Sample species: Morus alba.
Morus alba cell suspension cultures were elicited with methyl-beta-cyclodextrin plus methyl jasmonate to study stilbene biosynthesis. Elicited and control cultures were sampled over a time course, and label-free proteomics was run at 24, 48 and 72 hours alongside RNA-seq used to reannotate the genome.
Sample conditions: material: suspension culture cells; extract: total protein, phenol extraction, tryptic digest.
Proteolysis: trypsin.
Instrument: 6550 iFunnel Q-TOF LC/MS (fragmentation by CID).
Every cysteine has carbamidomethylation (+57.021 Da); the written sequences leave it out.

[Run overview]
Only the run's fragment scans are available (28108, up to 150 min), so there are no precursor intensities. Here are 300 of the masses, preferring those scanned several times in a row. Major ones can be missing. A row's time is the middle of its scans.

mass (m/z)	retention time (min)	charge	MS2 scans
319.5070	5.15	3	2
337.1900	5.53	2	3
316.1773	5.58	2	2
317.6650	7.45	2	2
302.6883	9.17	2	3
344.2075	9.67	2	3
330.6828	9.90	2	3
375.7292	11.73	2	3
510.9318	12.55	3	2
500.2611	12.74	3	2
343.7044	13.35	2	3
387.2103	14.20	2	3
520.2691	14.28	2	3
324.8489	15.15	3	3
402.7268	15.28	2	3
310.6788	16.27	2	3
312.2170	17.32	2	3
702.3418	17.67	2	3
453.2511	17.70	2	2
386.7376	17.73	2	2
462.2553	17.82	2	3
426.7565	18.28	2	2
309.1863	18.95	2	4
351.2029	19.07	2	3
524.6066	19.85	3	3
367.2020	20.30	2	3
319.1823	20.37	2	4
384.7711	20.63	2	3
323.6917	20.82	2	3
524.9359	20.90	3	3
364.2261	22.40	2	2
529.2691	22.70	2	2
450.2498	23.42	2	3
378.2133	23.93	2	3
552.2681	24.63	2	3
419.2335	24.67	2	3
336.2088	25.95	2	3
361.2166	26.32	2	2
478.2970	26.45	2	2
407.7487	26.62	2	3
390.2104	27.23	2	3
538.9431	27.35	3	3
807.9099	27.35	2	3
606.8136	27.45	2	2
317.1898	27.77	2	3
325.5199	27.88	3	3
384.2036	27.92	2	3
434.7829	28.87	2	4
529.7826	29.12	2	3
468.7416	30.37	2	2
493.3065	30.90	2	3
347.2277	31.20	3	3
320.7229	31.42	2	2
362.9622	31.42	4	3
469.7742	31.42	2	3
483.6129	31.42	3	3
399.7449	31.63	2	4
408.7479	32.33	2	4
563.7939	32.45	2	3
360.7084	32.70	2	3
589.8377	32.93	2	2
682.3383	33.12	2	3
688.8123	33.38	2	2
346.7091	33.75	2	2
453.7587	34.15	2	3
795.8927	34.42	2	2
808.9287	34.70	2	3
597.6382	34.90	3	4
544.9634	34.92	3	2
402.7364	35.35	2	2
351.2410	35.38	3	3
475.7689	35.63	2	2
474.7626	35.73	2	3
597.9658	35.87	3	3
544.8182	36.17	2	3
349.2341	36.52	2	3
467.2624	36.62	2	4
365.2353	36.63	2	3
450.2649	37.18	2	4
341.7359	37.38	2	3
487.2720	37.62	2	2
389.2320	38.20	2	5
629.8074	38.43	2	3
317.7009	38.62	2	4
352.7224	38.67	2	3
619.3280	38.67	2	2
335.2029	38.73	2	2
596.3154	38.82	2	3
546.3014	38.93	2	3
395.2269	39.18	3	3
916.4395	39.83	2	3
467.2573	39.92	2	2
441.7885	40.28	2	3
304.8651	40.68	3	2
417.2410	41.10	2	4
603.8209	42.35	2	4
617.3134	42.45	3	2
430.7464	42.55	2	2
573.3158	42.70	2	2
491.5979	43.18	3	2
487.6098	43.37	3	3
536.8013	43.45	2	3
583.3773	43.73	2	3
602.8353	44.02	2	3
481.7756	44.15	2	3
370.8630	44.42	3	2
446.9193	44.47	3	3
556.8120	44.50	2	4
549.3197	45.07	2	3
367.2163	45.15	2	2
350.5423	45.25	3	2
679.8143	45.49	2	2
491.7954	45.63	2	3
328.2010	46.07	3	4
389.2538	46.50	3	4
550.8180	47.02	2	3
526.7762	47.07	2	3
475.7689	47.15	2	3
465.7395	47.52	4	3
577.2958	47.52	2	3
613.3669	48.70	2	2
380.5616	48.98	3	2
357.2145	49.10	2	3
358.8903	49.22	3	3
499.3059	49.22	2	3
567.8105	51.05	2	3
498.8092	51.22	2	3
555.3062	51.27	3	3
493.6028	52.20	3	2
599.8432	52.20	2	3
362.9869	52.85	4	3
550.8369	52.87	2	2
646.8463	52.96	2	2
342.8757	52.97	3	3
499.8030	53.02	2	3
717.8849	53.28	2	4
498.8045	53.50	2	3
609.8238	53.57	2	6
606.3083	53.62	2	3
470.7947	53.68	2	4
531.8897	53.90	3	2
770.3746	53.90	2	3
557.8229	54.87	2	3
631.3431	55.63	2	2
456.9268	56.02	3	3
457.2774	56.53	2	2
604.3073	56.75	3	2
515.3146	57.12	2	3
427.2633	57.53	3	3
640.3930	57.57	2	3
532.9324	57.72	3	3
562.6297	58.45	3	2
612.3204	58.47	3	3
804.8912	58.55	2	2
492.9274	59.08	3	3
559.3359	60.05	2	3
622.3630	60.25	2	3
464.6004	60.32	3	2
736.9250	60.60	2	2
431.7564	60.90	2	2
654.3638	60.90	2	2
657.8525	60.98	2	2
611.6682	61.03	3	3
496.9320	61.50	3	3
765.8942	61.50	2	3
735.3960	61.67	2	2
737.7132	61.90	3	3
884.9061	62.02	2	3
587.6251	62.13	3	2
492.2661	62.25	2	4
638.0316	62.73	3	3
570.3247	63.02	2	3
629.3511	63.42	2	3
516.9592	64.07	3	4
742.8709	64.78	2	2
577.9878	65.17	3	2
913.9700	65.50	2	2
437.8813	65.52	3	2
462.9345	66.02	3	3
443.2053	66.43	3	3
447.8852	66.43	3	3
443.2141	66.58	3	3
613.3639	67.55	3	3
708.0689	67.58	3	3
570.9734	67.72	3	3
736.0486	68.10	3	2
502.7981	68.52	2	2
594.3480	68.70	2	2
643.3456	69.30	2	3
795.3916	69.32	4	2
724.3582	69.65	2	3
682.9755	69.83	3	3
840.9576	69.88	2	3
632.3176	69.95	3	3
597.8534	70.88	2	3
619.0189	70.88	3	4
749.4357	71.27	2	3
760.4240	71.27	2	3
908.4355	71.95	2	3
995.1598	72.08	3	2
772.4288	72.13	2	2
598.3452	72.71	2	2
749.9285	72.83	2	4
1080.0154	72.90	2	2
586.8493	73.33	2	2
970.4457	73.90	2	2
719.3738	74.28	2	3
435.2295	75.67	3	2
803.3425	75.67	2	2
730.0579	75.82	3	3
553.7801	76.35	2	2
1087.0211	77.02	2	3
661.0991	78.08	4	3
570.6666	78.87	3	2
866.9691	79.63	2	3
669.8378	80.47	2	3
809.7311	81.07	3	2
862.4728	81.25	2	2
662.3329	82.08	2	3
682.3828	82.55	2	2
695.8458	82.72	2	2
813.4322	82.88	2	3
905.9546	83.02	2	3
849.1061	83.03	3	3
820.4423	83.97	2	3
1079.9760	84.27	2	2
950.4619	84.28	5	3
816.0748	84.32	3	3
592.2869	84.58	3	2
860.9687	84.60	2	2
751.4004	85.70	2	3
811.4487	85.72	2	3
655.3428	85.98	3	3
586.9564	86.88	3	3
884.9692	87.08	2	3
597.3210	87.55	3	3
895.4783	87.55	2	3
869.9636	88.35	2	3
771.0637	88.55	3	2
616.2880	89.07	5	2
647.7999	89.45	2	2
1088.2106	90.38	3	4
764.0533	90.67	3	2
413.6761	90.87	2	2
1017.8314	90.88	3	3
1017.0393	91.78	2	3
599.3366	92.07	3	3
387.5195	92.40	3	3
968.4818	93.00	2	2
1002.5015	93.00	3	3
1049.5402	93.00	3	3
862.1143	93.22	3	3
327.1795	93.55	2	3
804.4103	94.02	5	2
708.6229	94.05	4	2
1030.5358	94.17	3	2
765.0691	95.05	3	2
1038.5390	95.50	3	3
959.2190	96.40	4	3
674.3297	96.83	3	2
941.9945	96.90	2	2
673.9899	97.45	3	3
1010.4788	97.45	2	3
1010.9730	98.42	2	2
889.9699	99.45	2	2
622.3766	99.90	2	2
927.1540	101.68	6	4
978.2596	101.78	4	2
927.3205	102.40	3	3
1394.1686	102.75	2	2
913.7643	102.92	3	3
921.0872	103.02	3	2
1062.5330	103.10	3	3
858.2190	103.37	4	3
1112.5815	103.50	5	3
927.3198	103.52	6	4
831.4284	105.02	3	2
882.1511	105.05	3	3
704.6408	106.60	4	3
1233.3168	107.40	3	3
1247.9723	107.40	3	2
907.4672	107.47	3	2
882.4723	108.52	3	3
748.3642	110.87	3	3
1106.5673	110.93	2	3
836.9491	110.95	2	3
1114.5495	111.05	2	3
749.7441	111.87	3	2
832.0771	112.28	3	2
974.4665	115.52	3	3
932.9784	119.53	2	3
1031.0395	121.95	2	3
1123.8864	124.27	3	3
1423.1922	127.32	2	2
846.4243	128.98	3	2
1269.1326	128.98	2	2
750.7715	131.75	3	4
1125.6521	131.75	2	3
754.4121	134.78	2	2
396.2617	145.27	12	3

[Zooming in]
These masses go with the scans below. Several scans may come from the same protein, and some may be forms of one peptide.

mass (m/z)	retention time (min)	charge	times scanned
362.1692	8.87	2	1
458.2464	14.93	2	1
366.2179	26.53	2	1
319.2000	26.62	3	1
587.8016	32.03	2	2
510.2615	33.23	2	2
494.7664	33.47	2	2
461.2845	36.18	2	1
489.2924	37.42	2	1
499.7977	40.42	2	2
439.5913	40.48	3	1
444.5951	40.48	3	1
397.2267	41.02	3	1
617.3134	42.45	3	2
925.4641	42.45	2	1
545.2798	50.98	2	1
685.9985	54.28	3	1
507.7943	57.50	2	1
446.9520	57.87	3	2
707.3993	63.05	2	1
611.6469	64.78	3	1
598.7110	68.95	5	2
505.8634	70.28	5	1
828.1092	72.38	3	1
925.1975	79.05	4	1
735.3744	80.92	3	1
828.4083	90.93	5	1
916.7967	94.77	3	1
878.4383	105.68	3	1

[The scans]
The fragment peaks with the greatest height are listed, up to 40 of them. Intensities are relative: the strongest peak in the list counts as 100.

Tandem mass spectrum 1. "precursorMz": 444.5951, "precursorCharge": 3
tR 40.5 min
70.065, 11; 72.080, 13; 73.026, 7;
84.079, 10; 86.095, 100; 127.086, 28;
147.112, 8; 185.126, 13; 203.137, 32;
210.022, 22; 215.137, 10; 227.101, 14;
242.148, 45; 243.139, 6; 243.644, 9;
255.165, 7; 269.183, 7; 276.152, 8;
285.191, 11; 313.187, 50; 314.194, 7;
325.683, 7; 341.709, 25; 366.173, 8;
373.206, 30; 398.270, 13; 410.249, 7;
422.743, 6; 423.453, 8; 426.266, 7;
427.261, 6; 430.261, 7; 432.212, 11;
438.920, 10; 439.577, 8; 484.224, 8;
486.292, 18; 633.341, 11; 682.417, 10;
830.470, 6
Peaks accounted for:
* 70.065 = P immonium
* 72.080 = V immonium
* 84.079 = K-NH3 immonium
* 86.095 = L/I immonium
* 147.112 = y1
* 227.101 = PE internal
* 276.152 = y2
* 285.191 = IK(carb) internal
* 325.683 = b5++
* 341.709 = y6++
* 366.173 = b3
* 373.206 = y3
* 427.261 = y7++
* 438.920 = parent-NH3+++
* 486.292 = y4
* 633.341 = b5-NH3
* 682.417 = y6
Match: EHVIK(carb)PVIPEK
Confidence: 0.90
Also possible: n/a

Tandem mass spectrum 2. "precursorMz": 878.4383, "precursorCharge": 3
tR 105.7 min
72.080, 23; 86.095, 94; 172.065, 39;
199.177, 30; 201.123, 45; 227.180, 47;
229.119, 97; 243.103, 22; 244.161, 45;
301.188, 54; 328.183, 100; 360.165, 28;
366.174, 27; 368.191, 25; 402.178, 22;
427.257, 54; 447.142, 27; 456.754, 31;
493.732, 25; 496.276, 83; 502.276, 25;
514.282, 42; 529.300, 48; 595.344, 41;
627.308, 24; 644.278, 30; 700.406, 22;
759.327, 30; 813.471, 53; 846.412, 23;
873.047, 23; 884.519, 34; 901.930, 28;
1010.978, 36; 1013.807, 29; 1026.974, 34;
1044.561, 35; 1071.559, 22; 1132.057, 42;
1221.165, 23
Peaks accounted for:
* 72.080 = V immonium
* 86.095 = L/I immonium
* 201.123 = a2
* 229.119 = b2
* 244.161 = y2
* 301.188 = y3
* 328.183 = b3
* 402.178 = QIC internal
* 427.257 = b4
* 496.276 = b5-H2O
* 514.282 = b5
* 529.300 = y5
* 595.344 = b6-H2O
* 700.406 = y6
* 813.471 = y7
* 884.519 = y8
* 901.930 = y16++
* 1010.978 = y18++
* 1044.561 = y9
Match: DLVVSVMSAMGEEQICALK(carb)DIGPK
Confidence: 0.90
Also possible: n/a

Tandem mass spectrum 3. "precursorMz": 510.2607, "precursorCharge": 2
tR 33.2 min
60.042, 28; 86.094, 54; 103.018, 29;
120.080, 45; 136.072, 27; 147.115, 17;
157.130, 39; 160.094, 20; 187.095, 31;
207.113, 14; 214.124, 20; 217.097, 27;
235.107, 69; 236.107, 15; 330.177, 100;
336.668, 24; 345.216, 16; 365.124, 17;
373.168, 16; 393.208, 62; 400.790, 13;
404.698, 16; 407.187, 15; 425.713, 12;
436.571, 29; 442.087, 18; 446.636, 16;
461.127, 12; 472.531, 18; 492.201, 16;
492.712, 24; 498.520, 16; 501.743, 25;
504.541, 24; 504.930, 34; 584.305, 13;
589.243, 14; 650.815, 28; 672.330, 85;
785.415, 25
Peaks accounted for:
* 86.094 = L/I immonium
* 120.080 = F immonium
* 207.113 = a2
* 217.097 = b2-H2O
* 235.107 = b2
* 330.177 = b3-H2O
* 336.668 = y6++
* 393.208 = y7++
* 501.743 = parent-NH3++
* 672.330 = y6
* 785.415 = y7
Match: FSLPENANK
Confidence: 0.90
Also possible: n/a

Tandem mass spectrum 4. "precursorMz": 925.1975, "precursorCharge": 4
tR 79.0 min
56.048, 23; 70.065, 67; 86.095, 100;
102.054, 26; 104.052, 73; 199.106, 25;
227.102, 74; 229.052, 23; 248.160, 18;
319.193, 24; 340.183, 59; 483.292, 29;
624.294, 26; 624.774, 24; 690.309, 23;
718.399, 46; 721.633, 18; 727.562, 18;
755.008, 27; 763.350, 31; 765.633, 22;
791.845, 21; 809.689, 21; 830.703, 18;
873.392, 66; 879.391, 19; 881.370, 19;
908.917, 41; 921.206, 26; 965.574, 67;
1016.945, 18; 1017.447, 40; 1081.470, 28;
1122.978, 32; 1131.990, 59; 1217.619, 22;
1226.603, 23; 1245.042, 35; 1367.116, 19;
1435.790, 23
Peaks accounted for:
* 70.065 = P immonium
* 86.095 = L/I immonium
* 102.054 = E immonium
* 104.052 = M immonium
* 199.106 = TP internal
* 227.102 = PE internal
* 248.160 = y2
* 319.193 = y3
* 483.292 = y9++
* 624.294 = b12++
* 718.399 = y13++
* 755.008 = b21+++
* 763.350 = b14++
* 791.845 = b15++
* 873.392 = b16++
* 908.917 = b17++
* 965.574 = y9
* 1016.945 = b19++
* 1017.447 = b19++ M+1
* 1081.470 = b20++
* 1122.978 = b21-H2O++
* 1131.990 = b21++
* 1245.042 = b23++
* 1367.116 = b25++
* 1435.790 = y13
Match: RPEEIGAGDQGHMFGYATDETPELMPLSHVLATK
Confidence: 0.90
Also possible: n/a

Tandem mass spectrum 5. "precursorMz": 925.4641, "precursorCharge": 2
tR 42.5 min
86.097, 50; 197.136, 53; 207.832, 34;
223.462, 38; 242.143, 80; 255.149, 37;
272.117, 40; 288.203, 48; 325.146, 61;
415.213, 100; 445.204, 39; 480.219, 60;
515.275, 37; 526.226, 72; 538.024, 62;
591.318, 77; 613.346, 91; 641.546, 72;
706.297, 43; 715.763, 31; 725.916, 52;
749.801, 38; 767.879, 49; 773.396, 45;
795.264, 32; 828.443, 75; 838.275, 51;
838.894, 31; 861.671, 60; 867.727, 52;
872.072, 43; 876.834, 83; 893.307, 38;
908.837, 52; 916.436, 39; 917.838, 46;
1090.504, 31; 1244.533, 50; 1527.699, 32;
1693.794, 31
Peaks accounted for:
* 255.149 = y2-NH3
* 415.213 = b4
* 613.346 = b6
* 767.879 = y13++
* 828.443 = y7
Match: VTDVVVMYDQNTGRPR
Confidence: 0.90
Also possible: n/a

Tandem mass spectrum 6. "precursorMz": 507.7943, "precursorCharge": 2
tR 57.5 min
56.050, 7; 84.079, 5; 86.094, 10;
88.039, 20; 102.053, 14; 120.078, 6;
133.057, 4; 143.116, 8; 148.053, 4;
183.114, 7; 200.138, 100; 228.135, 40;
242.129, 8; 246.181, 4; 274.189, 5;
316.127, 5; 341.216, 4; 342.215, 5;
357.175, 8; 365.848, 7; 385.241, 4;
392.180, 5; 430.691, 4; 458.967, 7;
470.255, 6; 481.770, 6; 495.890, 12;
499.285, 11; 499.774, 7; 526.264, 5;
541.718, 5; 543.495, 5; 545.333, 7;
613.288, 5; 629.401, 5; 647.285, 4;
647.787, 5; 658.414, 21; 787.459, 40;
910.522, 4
Peaks accounted for:
* 86.094 = L/I immonium
* 200.138 = a2
* 228.135 = b2
* 246.181 = y2
* 357.175 = b3
* 470.255 = b4
* 499.285 = parent-NH3++
* 545.333 = y5
* 658.414 = y6
* 787.459 = y7
Match: NLELEGLVK
Confidence: 0.90
Also possible: n/a

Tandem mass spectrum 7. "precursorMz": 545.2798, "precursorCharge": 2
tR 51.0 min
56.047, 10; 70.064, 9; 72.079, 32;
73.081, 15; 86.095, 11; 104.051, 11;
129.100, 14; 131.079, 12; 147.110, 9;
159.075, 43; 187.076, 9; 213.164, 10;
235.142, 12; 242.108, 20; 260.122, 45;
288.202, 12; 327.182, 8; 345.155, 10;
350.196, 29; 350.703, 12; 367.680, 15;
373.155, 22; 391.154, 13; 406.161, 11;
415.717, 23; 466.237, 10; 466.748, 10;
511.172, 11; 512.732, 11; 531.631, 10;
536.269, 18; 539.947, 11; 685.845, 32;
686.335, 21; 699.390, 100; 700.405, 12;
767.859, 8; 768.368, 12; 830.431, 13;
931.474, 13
Peaks accounted for:
* 70.064 = P immonium
* 86.095 = L/I immonium
* 104.051 = M immonium
* 131.079 = a2
* 159.075 = b2
* 242.108 = b3-H2O
* 260.122 = b3
* 288.202 = y2
* 350.196 = y5++
* 373.155 = b4-H2O
* 391.154 = b4
* 415.717 = y6++
* 466.237 = y7++
* 536.269 = parent-H2O++
* 699.390 = y5
* 830.431 = y6
* 931.474 = y7
Match: SATMPQWIR
Confidence: 0.95
Also possible: n/a

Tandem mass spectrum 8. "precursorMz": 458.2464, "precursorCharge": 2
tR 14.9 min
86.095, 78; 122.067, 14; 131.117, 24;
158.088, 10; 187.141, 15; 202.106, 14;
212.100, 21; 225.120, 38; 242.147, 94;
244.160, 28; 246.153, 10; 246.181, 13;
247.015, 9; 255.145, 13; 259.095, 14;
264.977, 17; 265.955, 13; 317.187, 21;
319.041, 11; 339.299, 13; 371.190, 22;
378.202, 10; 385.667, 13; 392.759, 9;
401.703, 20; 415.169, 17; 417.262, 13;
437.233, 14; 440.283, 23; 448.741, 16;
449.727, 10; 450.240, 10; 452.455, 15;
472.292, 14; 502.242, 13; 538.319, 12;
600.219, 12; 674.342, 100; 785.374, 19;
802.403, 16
Peaks accounted for:
* 86.095 = L/I immonium
* 225.120 = b2-NH3
* 242.147 = b2
* 246.153 = y2
* 317.187 = y3
* 371.190 = b3
* 401.703 = y7++
* 449.727 = parent-NH3++
* 674.342 = y6
* 785.374 = y7-NH3
* 802.403 = y7
Match: LQEEVAAR
Confidence: 0.95
Also possible: n/a

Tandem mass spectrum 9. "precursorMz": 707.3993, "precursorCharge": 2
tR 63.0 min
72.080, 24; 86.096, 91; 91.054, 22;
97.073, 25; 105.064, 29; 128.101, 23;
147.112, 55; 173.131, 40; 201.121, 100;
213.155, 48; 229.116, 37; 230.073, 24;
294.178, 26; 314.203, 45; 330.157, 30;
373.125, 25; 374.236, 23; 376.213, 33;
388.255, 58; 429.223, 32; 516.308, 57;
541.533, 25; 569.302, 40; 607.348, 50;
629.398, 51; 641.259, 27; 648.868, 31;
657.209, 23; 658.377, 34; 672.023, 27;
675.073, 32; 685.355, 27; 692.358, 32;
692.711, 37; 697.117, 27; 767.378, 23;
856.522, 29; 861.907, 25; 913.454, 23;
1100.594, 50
Peaks accounted for:
* 72.080 = V immonium
* 86.096 = L/I immonium
* 147.112 = y1
* 173.131 = a2
* 201.121 = b2
* 229.116 = LD internal
* 314.203 = b3
* 388.255 = y3
* 516.308 = y4
* 607.348 = y10++
* 629.398 = y5
* 856.522 = y7
* 1100.594 = y9
Match: SLLDEQVIQLQK
Confidence: 0.99
Also possible: n/a

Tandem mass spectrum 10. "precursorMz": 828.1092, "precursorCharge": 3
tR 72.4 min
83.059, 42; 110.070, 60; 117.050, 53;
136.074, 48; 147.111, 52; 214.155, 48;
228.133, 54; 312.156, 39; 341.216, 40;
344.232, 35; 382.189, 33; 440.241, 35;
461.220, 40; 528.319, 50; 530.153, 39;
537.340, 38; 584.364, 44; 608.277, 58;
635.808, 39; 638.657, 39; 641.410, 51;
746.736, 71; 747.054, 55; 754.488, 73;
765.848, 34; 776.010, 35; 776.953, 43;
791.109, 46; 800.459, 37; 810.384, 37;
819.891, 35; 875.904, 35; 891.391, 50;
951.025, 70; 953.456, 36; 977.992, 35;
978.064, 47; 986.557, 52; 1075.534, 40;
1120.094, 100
Peaks accounted for:
* 110.070 = H immonium
* 136.074 = Y immonium
* 147.111 = y1
* 382.189 = b3
* 528.319 = y4
* 608.277 = b11++
* 641.410 = y5
* 746.736 = y20+++
* 754.488 = y6
* 951.025 = y17++
* 977.992 = b18++
* 986.557 = y18++
* 1120.094 = b20++
Match: LMHEAGYEIGNLDATLILQRPK
Confidence: 0.90
Also possible: n/a

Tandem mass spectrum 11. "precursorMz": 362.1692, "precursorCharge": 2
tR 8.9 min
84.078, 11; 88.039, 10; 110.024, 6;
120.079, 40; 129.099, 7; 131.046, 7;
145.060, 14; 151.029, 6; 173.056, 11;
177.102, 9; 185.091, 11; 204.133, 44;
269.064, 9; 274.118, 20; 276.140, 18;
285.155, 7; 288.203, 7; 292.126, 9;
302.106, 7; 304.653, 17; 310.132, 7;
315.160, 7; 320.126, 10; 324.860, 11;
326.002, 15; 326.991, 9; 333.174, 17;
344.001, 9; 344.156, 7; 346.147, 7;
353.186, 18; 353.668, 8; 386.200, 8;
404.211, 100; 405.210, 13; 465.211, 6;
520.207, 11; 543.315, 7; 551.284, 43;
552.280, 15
Peaks accounted for:
* 88.039 = a1
* 120.079 = F immonium
* 145.060 = a2
* 173.056 = b2
* 204.133 = y2
* 276.140 = y5++
* 292.126 = a3
* 302.106 = b3-H2O
* 304.653 = y6++
* 315.160 = y3-H2O
* 320.126 = b3
* 333.174 = y3
* 386.200 = y4-H2O
* 404.211 = y4
* 520.207 = b5
* 551.284 = y5
Match: DGFAEGK
Confidence: 0.90
Also possible: n/a

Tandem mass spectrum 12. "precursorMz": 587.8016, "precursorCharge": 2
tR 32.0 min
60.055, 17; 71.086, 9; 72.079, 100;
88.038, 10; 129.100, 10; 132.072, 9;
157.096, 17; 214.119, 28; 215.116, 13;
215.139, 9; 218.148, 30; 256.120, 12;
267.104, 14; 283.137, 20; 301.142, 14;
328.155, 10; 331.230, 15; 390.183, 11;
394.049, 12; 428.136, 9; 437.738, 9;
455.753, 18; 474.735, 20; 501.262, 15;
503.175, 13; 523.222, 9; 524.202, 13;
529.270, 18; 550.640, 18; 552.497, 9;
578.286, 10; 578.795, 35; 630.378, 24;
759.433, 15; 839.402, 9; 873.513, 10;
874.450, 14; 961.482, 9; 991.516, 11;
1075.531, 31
Peaks accounted for:
* 72.079 = V immonium
* 129.100 = y1-H2O
* 218.148 = y2
* 331.230 = y3
* 578.795 = parent-H2O++
* 630.378 = y6
* 759.433 = y7
Match: TNEAEAVELAK
Confidence: 0.40
Also possible: n/a

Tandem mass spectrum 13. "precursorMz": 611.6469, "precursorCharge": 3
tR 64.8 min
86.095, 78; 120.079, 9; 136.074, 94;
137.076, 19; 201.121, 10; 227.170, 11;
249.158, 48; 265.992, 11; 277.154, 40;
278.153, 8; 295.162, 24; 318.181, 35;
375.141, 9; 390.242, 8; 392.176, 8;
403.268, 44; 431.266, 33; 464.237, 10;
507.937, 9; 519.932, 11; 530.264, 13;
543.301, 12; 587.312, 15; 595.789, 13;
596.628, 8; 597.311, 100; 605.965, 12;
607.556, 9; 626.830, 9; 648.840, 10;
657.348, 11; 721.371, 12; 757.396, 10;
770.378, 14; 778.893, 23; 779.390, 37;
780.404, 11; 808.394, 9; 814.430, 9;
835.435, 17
Peaks accounted for:
* 86.095 = L/I immonium
* 120.079 = F immonium
* 136.074 = Y immonium
* 249.158 = a2
* 277.154 = b2
* 392.176 = b3
* 464.237 = y8++
* 530.264 = y5
* 595.789 = b9++
* 605.965 = parent-NH3+++
* 721.371 = y12++
* 770.378 = y13-NH3++
* 778.893 = y13++
* 779.390 = y13++ M+1
* 780.404 = y7
* 835.435 = y14++
Match: YLDEK(carb)TIFHLNPSGR
Confidence: 0.70
Also possible: n/a

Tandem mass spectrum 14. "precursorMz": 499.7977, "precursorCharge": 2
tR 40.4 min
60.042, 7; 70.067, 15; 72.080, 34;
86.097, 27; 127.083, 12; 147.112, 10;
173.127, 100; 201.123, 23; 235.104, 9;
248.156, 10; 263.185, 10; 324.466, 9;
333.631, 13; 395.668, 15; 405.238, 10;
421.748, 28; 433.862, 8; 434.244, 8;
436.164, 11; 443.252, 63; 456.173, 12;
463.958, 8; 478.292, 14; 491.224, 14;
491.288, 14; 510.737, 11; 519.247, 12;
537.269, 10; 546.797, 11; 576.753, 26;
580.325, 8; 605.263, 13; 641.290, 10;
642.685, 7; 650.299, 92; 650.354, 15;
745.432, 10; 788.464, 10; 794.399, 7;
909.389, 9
Peaks accounted for:
* 70.067 = P immonium
* 86.097 = L/I immonium
* 147.112 = y1
* 434.244 = y7-H2O++
* 443.252 = y7++
* 491.288 = parent-NH3++
* 788.464 = y6
Match: IPDK(carb)EILK
Confidence: 0.25
Also possible: IPDKEILK(carb) (0.05)
Localization is not certain.

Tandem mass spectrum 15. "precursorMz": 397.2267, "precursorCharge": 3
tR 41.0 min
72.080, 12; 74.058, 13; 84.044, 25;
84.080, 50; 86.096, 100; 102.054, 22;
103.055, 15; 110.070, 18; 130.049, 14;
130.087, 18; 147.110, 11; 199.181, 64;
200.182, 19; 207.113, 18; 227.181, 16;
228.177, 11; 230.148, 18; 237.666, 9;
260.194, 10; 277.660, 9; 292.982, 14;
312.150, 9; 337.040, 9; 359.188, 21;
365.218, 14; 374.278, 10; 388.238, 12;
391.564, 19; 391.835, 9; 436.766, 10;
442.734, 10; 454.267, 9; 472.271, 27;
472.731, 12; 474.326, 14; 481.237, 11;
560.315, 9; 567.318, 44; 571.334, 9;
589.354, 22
Peaks accounted for:
* 74.058 = y1++
* 84.044 = E-H2O immonium
* 84.080 = K-NH3 immonium
* 86.096 = L/I immonium
* 102.054 = E immonium
* 130.087 = y1-NH3
* 147.110 = y1
* 230.148 = b2
* 237.666 = y4++
* 260.194 = y2
* 359.188 = b3
* 454.267 = b4-H2O
* 472.271 = b4
* 474.326 = y4
* 571.334 = y5-H2O
* 589.354 = y5
Match: KTELEDTLLK
Confidence: 0.99
Also possible: n/a

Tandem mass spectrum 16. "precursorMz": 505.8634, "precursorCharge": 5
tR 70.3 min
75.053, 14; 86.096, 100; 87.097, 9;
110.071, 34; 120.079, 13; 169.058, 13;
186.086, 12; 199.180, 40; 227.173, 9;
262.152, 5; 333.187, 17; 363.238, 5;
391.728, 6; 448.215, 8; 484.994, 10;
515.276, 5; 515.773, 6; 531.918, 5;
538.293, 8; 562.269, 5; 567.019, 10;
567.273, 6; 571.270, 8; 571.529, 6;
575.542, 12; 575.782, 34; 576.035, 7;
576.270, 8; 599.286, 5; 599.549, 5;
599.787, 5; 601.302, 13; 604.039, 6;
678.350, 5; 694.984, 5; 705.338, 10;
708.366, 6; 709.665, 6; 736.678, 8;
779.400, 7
Peaks accounted for:
* 86.096 = L/I immonium
* 87.097 = L/I immonium M+1
* 110.071 = H immonium
* 120.079 = F immonium
* 186.086 = GQ internal
* 199.180 = a2
* 227.173 = b2
* 262.152 = y2
* 333.187 = y3
* 448.215 = y4
* 515.276 = y9++
* 515.773 = y9++ M+1
* 601.302 = y11++
* 705.338 = y18+++
* 708.366 = y6
* 779.400 = y7
Match: LIGQFNYHHTIGDIHAFIDASR
Confidence: 0.90
Also possible: n/a

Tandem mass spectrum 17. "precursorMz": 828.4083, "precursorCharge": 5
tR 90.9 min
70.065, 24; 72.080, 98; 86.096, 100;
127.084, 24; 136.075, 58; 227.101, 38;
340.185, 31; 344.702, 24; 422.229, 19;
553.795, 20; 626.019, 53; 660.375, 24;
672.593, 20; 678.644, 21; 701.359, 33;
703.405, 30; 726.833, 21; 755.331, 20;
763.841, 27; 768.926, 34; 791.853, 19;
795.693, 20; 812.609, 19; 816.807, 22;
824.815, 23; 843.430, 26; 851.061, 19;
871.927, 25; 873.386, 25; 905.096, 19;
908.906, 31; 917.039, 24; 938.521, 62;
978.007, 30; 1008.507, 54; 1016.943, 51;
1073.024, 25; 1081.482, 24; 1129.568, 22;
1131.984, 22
Peaks accounted for: none
Match: unidentified

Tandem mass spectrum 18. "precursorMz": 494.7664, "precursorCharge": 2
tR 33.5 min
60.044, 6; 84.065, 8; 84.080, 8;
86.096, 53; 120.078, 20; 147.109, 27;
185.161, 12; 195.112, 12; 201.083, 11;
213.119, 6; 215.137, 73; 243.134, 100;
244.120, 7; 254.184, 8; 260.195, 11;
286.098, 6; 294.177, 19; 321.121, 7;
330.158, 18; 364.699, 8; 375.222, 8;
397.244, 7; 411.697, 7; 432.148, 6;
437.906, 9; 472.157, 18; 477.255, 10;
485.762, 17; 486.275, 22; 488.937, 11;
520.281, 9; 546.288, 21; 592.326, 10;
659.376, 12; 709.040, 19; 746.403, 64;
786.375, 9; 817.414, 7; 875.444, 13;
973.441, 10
Peaks accounted for:
* 60.044 = S immonium
* 84.080 = K-NH3 immonium
* 86.096 = L/I immonium
* 215.137 = a2
* 243.134 = b2
* 260.195 = y2
* 364.699 = y7-H2O++
* 375.222 = y3
* 485.762 = parent-H2O++
* 546.288 = y5
* 659.376 = y6
* 746.403 = y7
* 875.444 = y8
Match: LESIGNDLK
Confidence: 0.90
Also possible: n/a

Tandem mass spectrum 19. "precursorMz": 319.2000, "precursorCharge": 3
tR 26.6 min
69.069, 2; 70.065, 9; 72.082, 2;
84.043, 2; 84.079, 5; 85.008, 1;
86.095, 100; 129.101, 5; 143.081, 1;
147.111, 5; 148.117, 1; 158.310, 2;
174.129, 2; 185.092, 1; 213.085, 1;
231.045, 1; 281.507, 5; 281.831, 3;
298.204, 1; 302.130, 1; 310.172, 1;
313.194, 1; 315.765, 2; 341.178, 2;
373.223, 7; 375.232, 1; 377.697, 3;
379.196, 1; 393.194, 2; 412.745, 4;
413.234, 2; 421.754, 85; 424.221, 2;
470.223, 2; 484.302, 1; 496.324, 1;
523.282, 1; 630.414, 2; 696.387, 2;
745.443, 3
Peaks accounted for:
* 70.065 = P immonium
* 84.043 = E-H2O immonium
* 84.079 = K-NH3 immonium
* 86.095 = L/I immonium
* 129.101 = y1-H2O
* 147.111 = y1
* 185.092 = PD-CO internal
* 213.085 = PD internal
* 313.194 = parent-H2O+++
* 341.178 = PDK internal
* 373.223 = y6++
* 412.745 = y7-H2O++
* 413.234 = y7-NH3++
* 421.754 = y7++
* 470.223 = PDKE internal
* 630.414 = y5
* 696.387 = b6
* 745.443 = y6
Match: IPDKEILK
Confidence: 0.99
Also possible: n/a

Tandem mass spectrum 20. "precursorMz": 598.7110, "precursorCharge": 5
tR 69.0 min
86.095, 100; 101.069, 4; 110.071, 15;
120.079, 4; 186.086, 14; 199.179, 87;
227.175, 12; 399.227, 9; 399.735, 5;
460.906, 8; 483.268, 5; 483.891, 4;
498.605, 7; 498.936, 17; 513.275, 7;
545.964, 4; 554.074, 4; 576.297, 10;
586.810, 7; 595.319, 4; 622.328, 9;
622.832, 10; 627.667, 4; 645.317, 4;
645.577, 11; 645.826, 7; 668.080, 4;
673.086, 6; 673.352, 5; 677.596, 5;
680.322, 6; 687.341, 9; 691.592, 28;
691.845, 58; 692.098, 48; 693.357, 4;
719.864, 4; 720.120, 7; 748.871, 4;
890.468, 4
Peaks accounted for:
* 86.095 = L/I immonium
* 110.071 = H immonium
* 120.079 = F immonium
* 186.086 = GQ internal
* 199.179 = a2
* 227.175 = b2
* 399.227 = y8++
* 460.906 = y13+++
* 483.268 = y5
* 498.605 = y14+++
* 513.275 = y10++
* 586.810 = y11++
* 622.328 = y12++
* 622.832 = y12++ M+1
* 693.357 = b18+++
* 748.871 = b13++
Match: LIGQFNYHHTIGDIHAFIDASRPGGPR
Confidence: 0.90
Also possible: n/a

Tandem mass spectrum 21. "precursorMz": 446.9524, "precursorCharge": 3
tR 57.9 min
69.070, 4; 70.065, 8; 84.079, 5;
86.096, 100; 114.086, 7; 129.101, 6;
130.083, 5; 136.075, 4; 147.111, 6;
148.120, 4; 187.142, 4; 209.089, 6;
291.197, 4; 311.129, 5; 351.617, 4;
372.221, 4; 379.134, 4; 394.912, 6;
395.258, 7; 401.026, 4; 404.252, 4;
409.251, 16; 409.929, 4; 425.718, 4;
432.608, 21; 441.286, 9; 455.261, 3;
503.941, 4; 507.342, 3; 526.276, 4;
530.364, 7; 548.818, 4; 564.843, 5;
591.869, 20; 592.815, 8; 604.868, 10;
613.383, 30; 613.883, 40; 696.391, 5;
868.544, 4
Against scan 19, this peptide measures about 383.26 Da heavier. Recurring here: that scan's b6 and y1. Moved by the same mass, divided by the ion's charge: scan 19's y6++ to 564.843 (y9++ here), y7++ to 613.383 (y10++ here).
Peaks accounted for:
* 70.065 = P immonium
* 86.096 = L/I immonium
* 129.101 = y1-H2O
* 147.111 = y1
* 409.251 = y10+++
* 507.342 = y8++
* 530.364 = y4
* 564.843 = y9++
* 604.868 = y10-NH3++
* 613.383 = y10++
* 613.883 = y10++ M+1
* 696.391 = b6
* 868.544 = y7-NH3
Match: IPDKEILK(carb)IVK
Confidence: 0.85
Also possible: n/a

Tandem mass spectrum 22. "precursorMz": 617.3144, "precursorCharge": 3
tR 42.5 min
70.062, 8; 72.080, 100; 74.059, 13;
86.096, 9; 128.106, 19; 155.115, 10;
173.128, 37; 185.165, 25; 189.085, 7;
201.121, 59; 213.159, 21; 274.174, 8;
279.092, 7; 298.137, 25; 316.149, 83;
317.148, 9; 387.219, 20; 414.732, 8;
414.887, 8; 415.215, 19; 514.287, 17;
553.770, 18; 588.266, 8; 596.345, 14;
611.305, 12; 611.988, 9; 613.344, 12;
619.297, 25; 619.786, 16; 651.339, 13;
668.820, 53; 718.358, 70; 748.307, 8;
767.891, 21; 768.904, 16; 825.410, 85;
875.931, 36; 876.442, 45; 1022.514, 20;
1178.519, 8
The same neutral mass as scan 5, at another charge and at about the same time. Shared peaks include scan 5's b4, b6 and y13++.
Peaks accounted for:
* 72.080 = V immonium
* 74.059 = T immonium
* 173.128 = a2
* 201.121 = b2
* 298.137 = b3-H2O
* 316.149 = b3
* 414.732 = y7++
* 415.215 = b4
* 514.287 = b5
* 553.770 = y9++
* 611.305 = parent-H2O+++
* 613.344 = b6
* 619.297 = y10++
* 668.820 = y11++
* 718.358 = y12++
* 767.891 = y13++
* 825.410 = y14++
* 875.931 = y15++
Match: VTDVVVMYDQNTGRPR
Confidence: 0.99
Also possible: n/a

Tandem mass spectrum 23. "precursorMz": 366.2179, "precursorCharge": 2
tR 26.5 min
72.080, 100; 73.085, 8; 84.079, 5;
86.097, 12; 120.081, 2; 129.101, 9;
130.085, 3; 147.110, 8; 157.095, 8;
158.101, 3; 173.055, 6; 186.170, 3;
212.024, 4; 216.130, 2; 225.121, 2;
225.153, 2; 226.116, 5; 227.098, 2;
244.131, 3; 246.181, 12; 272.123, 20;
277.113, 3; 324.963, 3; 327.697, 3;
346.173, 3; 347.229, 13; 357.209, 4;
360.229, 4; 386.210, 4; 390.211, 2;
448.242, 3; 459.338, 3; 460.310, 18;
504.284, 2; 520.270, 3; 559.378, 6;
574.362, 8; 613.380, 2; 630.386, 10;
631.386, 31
Peaks accounted for:
* 72.080 = V immonium
* 86.097 = L/I immonium
* 129.101 = y1-H2O
* 130.085 = y1-NH3
* 147.110 = y1
* 157.095 = GV internal
* 173.055 = b2
* 244.131 = a3
* 246.181 = y2
* 272.123 = b3
* 347.229 = y3
* 357.209 = parent-H2O++
* 460.310 = y4
* 559.378 = y5
Match: DGVLTVK
Confidence: 0.98
Also possible: n/a

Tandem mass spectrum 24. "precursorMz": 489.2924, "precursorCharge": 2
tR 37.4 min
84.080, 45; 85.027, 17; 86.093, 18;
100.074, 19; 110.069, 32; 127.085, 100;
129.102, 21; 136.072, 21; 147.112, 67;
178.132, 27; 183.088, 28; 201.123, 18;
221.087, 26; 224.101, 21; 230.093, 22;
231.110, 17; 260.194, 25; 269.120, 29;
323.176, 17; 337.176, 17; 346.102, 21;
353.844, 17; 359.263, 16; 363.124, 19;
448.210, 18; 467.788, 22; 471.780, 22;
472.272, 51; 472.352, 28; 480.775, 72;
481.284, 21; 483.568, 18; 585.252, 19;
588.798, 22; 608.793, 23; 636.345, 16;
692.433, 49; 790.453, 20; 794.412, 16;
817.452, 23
Peaks accounted for:
* 84.080 = K-NH3 immonium
* 86.093 = L/I immonium
* 129.102 = y1-H2O
* 136.072 = Y immonium
* 147.112 = y1
* 260.194 = y2
* 269.120 = b2-NH3
* 359.263 = y3
* 472.352 = y4
* 480.775 = parent-NH3++
* 692.433 = y6
Match: K(carb)NGYIVIK
Confidence: 0.90
Also possible: n/a

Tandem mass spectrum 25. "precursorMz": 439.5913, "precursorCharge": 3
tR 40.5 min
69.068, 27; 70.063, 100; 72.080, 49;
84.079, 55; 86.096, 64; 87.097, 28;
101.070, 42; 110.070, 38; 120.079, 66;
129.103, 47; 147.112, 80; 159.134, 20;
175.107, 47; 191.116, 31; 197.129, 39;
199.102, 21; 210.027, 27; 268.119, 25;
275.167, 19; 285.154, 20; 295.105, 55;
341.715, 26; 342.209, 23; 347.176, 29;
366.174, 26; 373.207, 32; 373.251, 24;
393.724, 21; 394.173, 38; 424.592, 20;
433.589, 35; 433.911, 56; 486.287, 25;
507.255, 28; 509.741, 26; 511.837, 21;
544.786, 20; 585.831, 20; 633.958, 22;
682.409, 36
Relative to scan 1, the neutral mass is about 15.01 Da lighter. The peaks in common include that scan's y1, y3, y4, y6 and y6++.
Peaks accounted for:
* 70.063 = P immonium
* 72.080 = V immonium
* 86.096 = L/I immonium
* 110.070 = H immonium
* 129.103 = y1-H2O
* 147.112 = y1
* 197.129 = PV internal
* 295.105 = b2
* 341.715 = y6++
* 366.174 = a3
* 373.207 = y3
* 394.173 = b3
* 433.589 = parent-H2O+++
* 433.911 = parent-NH3+++
* 486.287 = y4
* 507.255 = b4
* 511.837 = y9++
* 585.831 = b10++
* 682.409 = y6
Match: (fo)-EHVIKPVIPEK
Confidence: 0.85
Also possible: n/a

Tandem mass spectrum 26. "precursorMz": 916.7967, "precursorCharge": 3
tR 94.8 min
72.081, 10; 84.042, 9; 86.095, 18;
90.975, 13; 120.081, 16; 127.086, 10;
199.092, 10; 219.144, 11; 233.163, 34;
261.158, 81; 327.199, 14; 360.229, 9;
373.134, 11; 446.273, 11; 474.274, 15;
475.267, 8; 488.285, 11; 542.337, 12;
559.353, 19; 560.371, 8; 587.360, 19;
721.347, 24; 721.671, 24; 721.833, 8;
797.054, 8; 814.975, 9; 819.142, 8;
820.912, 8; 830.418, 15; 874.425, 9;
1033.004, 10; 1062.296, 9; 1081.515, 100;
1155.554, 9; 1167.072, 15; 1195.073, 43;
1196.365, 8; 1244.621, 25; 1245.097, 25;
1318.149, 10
Peaks accounted for:
* 72.081 = V immonium
* 86.095 = L/I immonium
* 120.081 = F immonium
* 233.163 = a2
* 261.158 = b2
* 360.229 = b3
* 474.274 = b5
* 587.360 = b6
* 797.054 = y21+++
* 1033.004 = y17++
* 1081.515 = y18++
* 1195.073 = y21++
* 1244.621 = y22++
* 1318.149 = y23++
Match: IFVGGLPPTLTEEGFREYFEAYGR
Confidence: 0.90
Also possible: n/a

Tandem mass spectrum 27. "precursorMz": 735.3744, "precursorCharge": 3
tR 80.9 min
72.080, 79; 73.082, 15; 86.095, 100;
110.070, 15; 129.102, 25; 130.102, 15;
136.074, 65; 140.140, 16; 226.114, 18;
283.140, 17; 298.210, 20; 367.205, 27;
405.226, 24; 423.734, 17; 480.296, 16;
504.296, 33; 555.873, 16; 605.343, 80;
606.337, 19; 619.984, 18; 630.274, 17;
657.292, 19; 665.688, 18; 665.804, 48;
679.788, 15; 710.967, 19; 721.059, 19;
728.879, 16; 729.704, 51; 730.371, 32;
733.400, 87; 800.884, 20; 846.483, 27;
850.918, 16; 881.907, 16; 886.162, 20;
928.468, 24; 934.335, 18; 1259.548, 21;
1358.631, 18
Peaks accounted for:
* 72.080 = V immonium
* 73.082 = V immonium M+1
* 86.095 = L/I immonium
* 136.074 = Y immonium
* 367.205 = y6++
* 405.226 = y3
* 504.296 = y4
* 605.343 = y5
* 630.274 = b10++
* 729.704 = parent-NH3+++
* 733.400 = y6
* 846.483 = y7
* 850.918 = b14++
* 1259.548 = b10
* 1358.631 = b11
Match: LKEYFENYGDVLQTVVMR
Confidence: 0.90
Also possible: n/a

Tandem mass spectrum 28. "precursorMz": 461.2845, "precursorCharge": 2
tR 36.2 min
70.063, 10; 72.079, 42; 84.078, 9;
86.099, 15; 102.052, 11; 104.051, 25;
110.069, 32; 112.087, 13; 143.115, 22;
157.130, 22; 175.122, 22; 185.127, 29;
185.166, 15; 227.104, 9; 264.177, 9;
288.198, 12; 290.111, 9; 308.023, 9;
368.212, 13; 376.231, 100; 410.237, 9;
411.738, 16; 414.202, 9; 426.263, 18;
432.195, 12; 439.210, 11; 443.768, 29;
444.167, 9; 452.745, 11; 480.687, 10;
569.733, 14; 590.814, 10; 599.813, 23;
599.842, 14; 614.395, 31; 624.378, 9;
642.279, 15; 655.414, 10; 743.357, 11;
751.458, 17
Peaks accounted for:
* 72.079 = V immonium
* 86.099 = L/I immonium
* 110.069 = H immonium
* 112.087 = R-NH3 immonium
* 143.115 = a2
* 175.122 = y1
* 288.198 = y2
* 376.231 = y6++
* 614.395 = y5
* 751.458 = y6
Match: AVHVNLIR
Confidence: 0.95
Also possible: n/a

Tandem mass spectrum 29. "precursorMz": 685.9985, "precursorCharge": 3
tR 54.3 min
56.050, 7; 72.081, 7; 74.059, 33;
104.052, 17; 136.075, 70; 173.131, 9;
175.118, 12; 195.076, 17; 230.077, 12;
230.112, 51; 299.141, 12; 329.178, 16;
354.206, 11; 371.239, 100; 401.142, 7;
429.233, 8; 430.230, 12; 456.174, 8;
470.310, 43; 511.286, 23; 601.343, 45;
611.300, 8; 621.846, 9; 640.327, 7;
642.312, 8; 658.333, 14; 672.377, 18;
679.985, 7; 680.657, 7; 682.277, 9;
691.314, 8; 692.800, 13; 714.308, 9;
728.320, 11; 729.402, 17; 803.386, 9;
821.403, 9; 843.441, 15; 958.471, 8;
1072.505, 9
Peaks accounted for:
* 72.081 = V immonium
* 74.059 = a1
* 104.052 = M immonium
* 136.075 = Y immonium
* 175.118 = y1
* 230.077 = ND internal
* 230.112 = b2
* 329.178 = b3
* 354.206 = y3-NH3
* 371.239 = y3
* 429.233 = VTVE internal
* 430.230 = b4
* 456.174 = EYY internal
* 470.310 = y4
* 511.286 = b5-H2O
* 601.343 = y5
* 640.327 = b6-H2O
* 658.333 = b6
* 672.377 = y6
* 679.985 = parent-H2O+++
* 691.314 = y12-NH3++
* 729.402 = y7
* 803.386 = b7-H2O
* 821.403 = b7
* 843.441 = y8
* 958.471 = y9
* 1072.505 = y10
Match: TQVTVEYYNDNGAMVPVR
Confidence: 0.99
Also possible: n/a

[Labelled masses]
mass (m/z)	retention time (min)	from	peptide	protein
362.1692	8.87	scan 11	DGFAEGK	Eukaryotic translation initiation factor 5A (W9S3D3)
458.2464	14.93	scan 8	LQEEVAAR	Uncharacterized protein (W9R374)
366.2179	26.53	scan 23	DGVLTVK	SHSP domain-containing protein (W9RBL0)
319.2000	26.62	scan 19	IPDKEILK	S-adenosylmethionine synthase (W9RAW2)
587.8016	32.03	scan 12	TNEAEAVELAK (only a guess)	-
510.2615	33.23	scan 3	FSLPENANK	SHSP domain-containing protein (W9RBL0)
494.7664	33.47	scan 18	LESIGNDLK	Uncharacterized protein (W9R374)
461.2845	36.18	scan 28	AVHVNLIR	UBA and UBX domain-containing protein (W9RY20)
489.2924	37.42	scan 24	K(carb)NGYIVIK	Eukaryotic translation initiation factor 5A (W9S3D3)
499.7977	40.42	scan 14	IPDK(carb)EILK (only a guess)	S-adenosylmethionine synthase (W9RAW2), if the peptide is right
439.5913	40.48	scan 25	(fo)-EHVIKPVIPEK	S-adenosylmethionine synthase (W9RAW2)
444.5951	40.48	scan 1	EHVIK(carb)PVIPEK	S-adenosylmethionine synthase (W9RAW2)
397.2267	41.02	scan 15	KTELEDTLLK	Uncharacterized protein (W9R374)
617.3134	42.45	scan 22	VTDVVVMYDQNTGRPR	Uncharacterized RNA-binding protein (W9S372)
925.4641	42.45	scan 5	VTDVVVMYDQNTGRPR	Uncharacterized RNA-binding protein (W9S372)
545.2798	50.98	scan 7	SATMPQWIR	DEAD-box ATP-dependent RNA helicase 53 (W9T057)
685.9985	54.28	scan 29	TQVTVEYYNDNGAMVPVR	S-adenosylmethionine synthase (W9RAW2)
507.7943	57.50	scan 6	NLELEGLVK	Uncharacterized protein (W9R374)
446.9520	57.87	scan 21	IPDKEILK(carb)IVK	S-adenosylmethionine synthase (W9RAW2)
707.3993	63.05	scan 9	SLLDEQVIQLQK	Uncharacterized protein (W9R374)
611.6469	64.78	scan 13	YLDEK(carb)TIFHLNPSGR (uncertain)	S-adenosylmethionine synthase (W9RAW2), if the peptide is right
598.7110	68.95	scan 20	LIGQFNYHHTIGDIHAFIDASRPGGPR	UBA and UBX domain-containing protein (W9RY20)
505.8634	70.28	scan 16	LIGQFNYHHTIGDIHAFIDASR	UBA and UBX domain-containing protein (W9RY20)
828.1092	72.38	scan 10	LMHEAGYEIGNLDATLILQRPK	2-C-methyl-D-erythritol 2,4-cyclodiphosphate synthase (W9SB94)
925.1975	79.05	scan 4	RPEEIGAGDQGHMFGYATDETPELMPLSHVLATK	S-adenosylmethionine synthase (W9RAW2)
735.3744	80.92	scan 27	LKEYFENYGDVLQTVVMR	Uncharacterized RNA-binding protein (W9S372)
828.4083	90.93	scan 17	unassigned	-
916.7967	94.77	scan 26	IFVGGLPPTLTEEGFREYFEAYGR	Uncharacterized RNA-binding protein (W9S372)
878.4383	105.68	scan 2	DLVVSVMSAMGEEQICALK(carb)DIGPK	Eukaryotic translation initiation factor 5A (W9S3D3)

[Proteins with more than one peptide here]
- Scans 1, 4, 19, 21, 25 and 29: 5 peptides of S-adenosylmethionine synthase (L484_025140, W9RAW2, Morus notabilis). These scans cover residues 114-147, 170-187, 212-222 and 328-338 of its 393 residues. Scans 13 and 14 may belong here too.
- Scans 2, 11 and 24: 3 peptides of Eukaryotic translation initiation factor 5A (L484_013212, W9S3D3, Morus notabilis). These scans cover residues 29-36 and 129-159 of its 160 residues.
- Scans 3 and 23: 2 peptides of SHSP domain-containing protein (L484_003775, W9RBL0, Morus notabilis). These scans cover residues 118-126 and 135-141 of its 161 residues.
- Scans 5, 22, 26 and 27: 3 peptides of Uncharacterized RNA-binding protein (L484_003718, W9S372, Morus notabilis). These scans cover residues 22-39 and 112-151 of its 450 residues.
- Scans 6, 8, 9, 15 and 18: 5 peptides of Uncharacterized protein (L484_009331, W9R374, Morus notabilis). These scans cover residues 368-375, 480-488, 753-761, 1013-1022 and 1221-1232 of its 1381 residues.
- Scans 16, 20 and 28: 3 peptides of UBA and UBX domain-containing protein (L484_014152, W9RY20, Morus notabilis). These scans cover residues 162-169 and 236-262 of its 297 residues.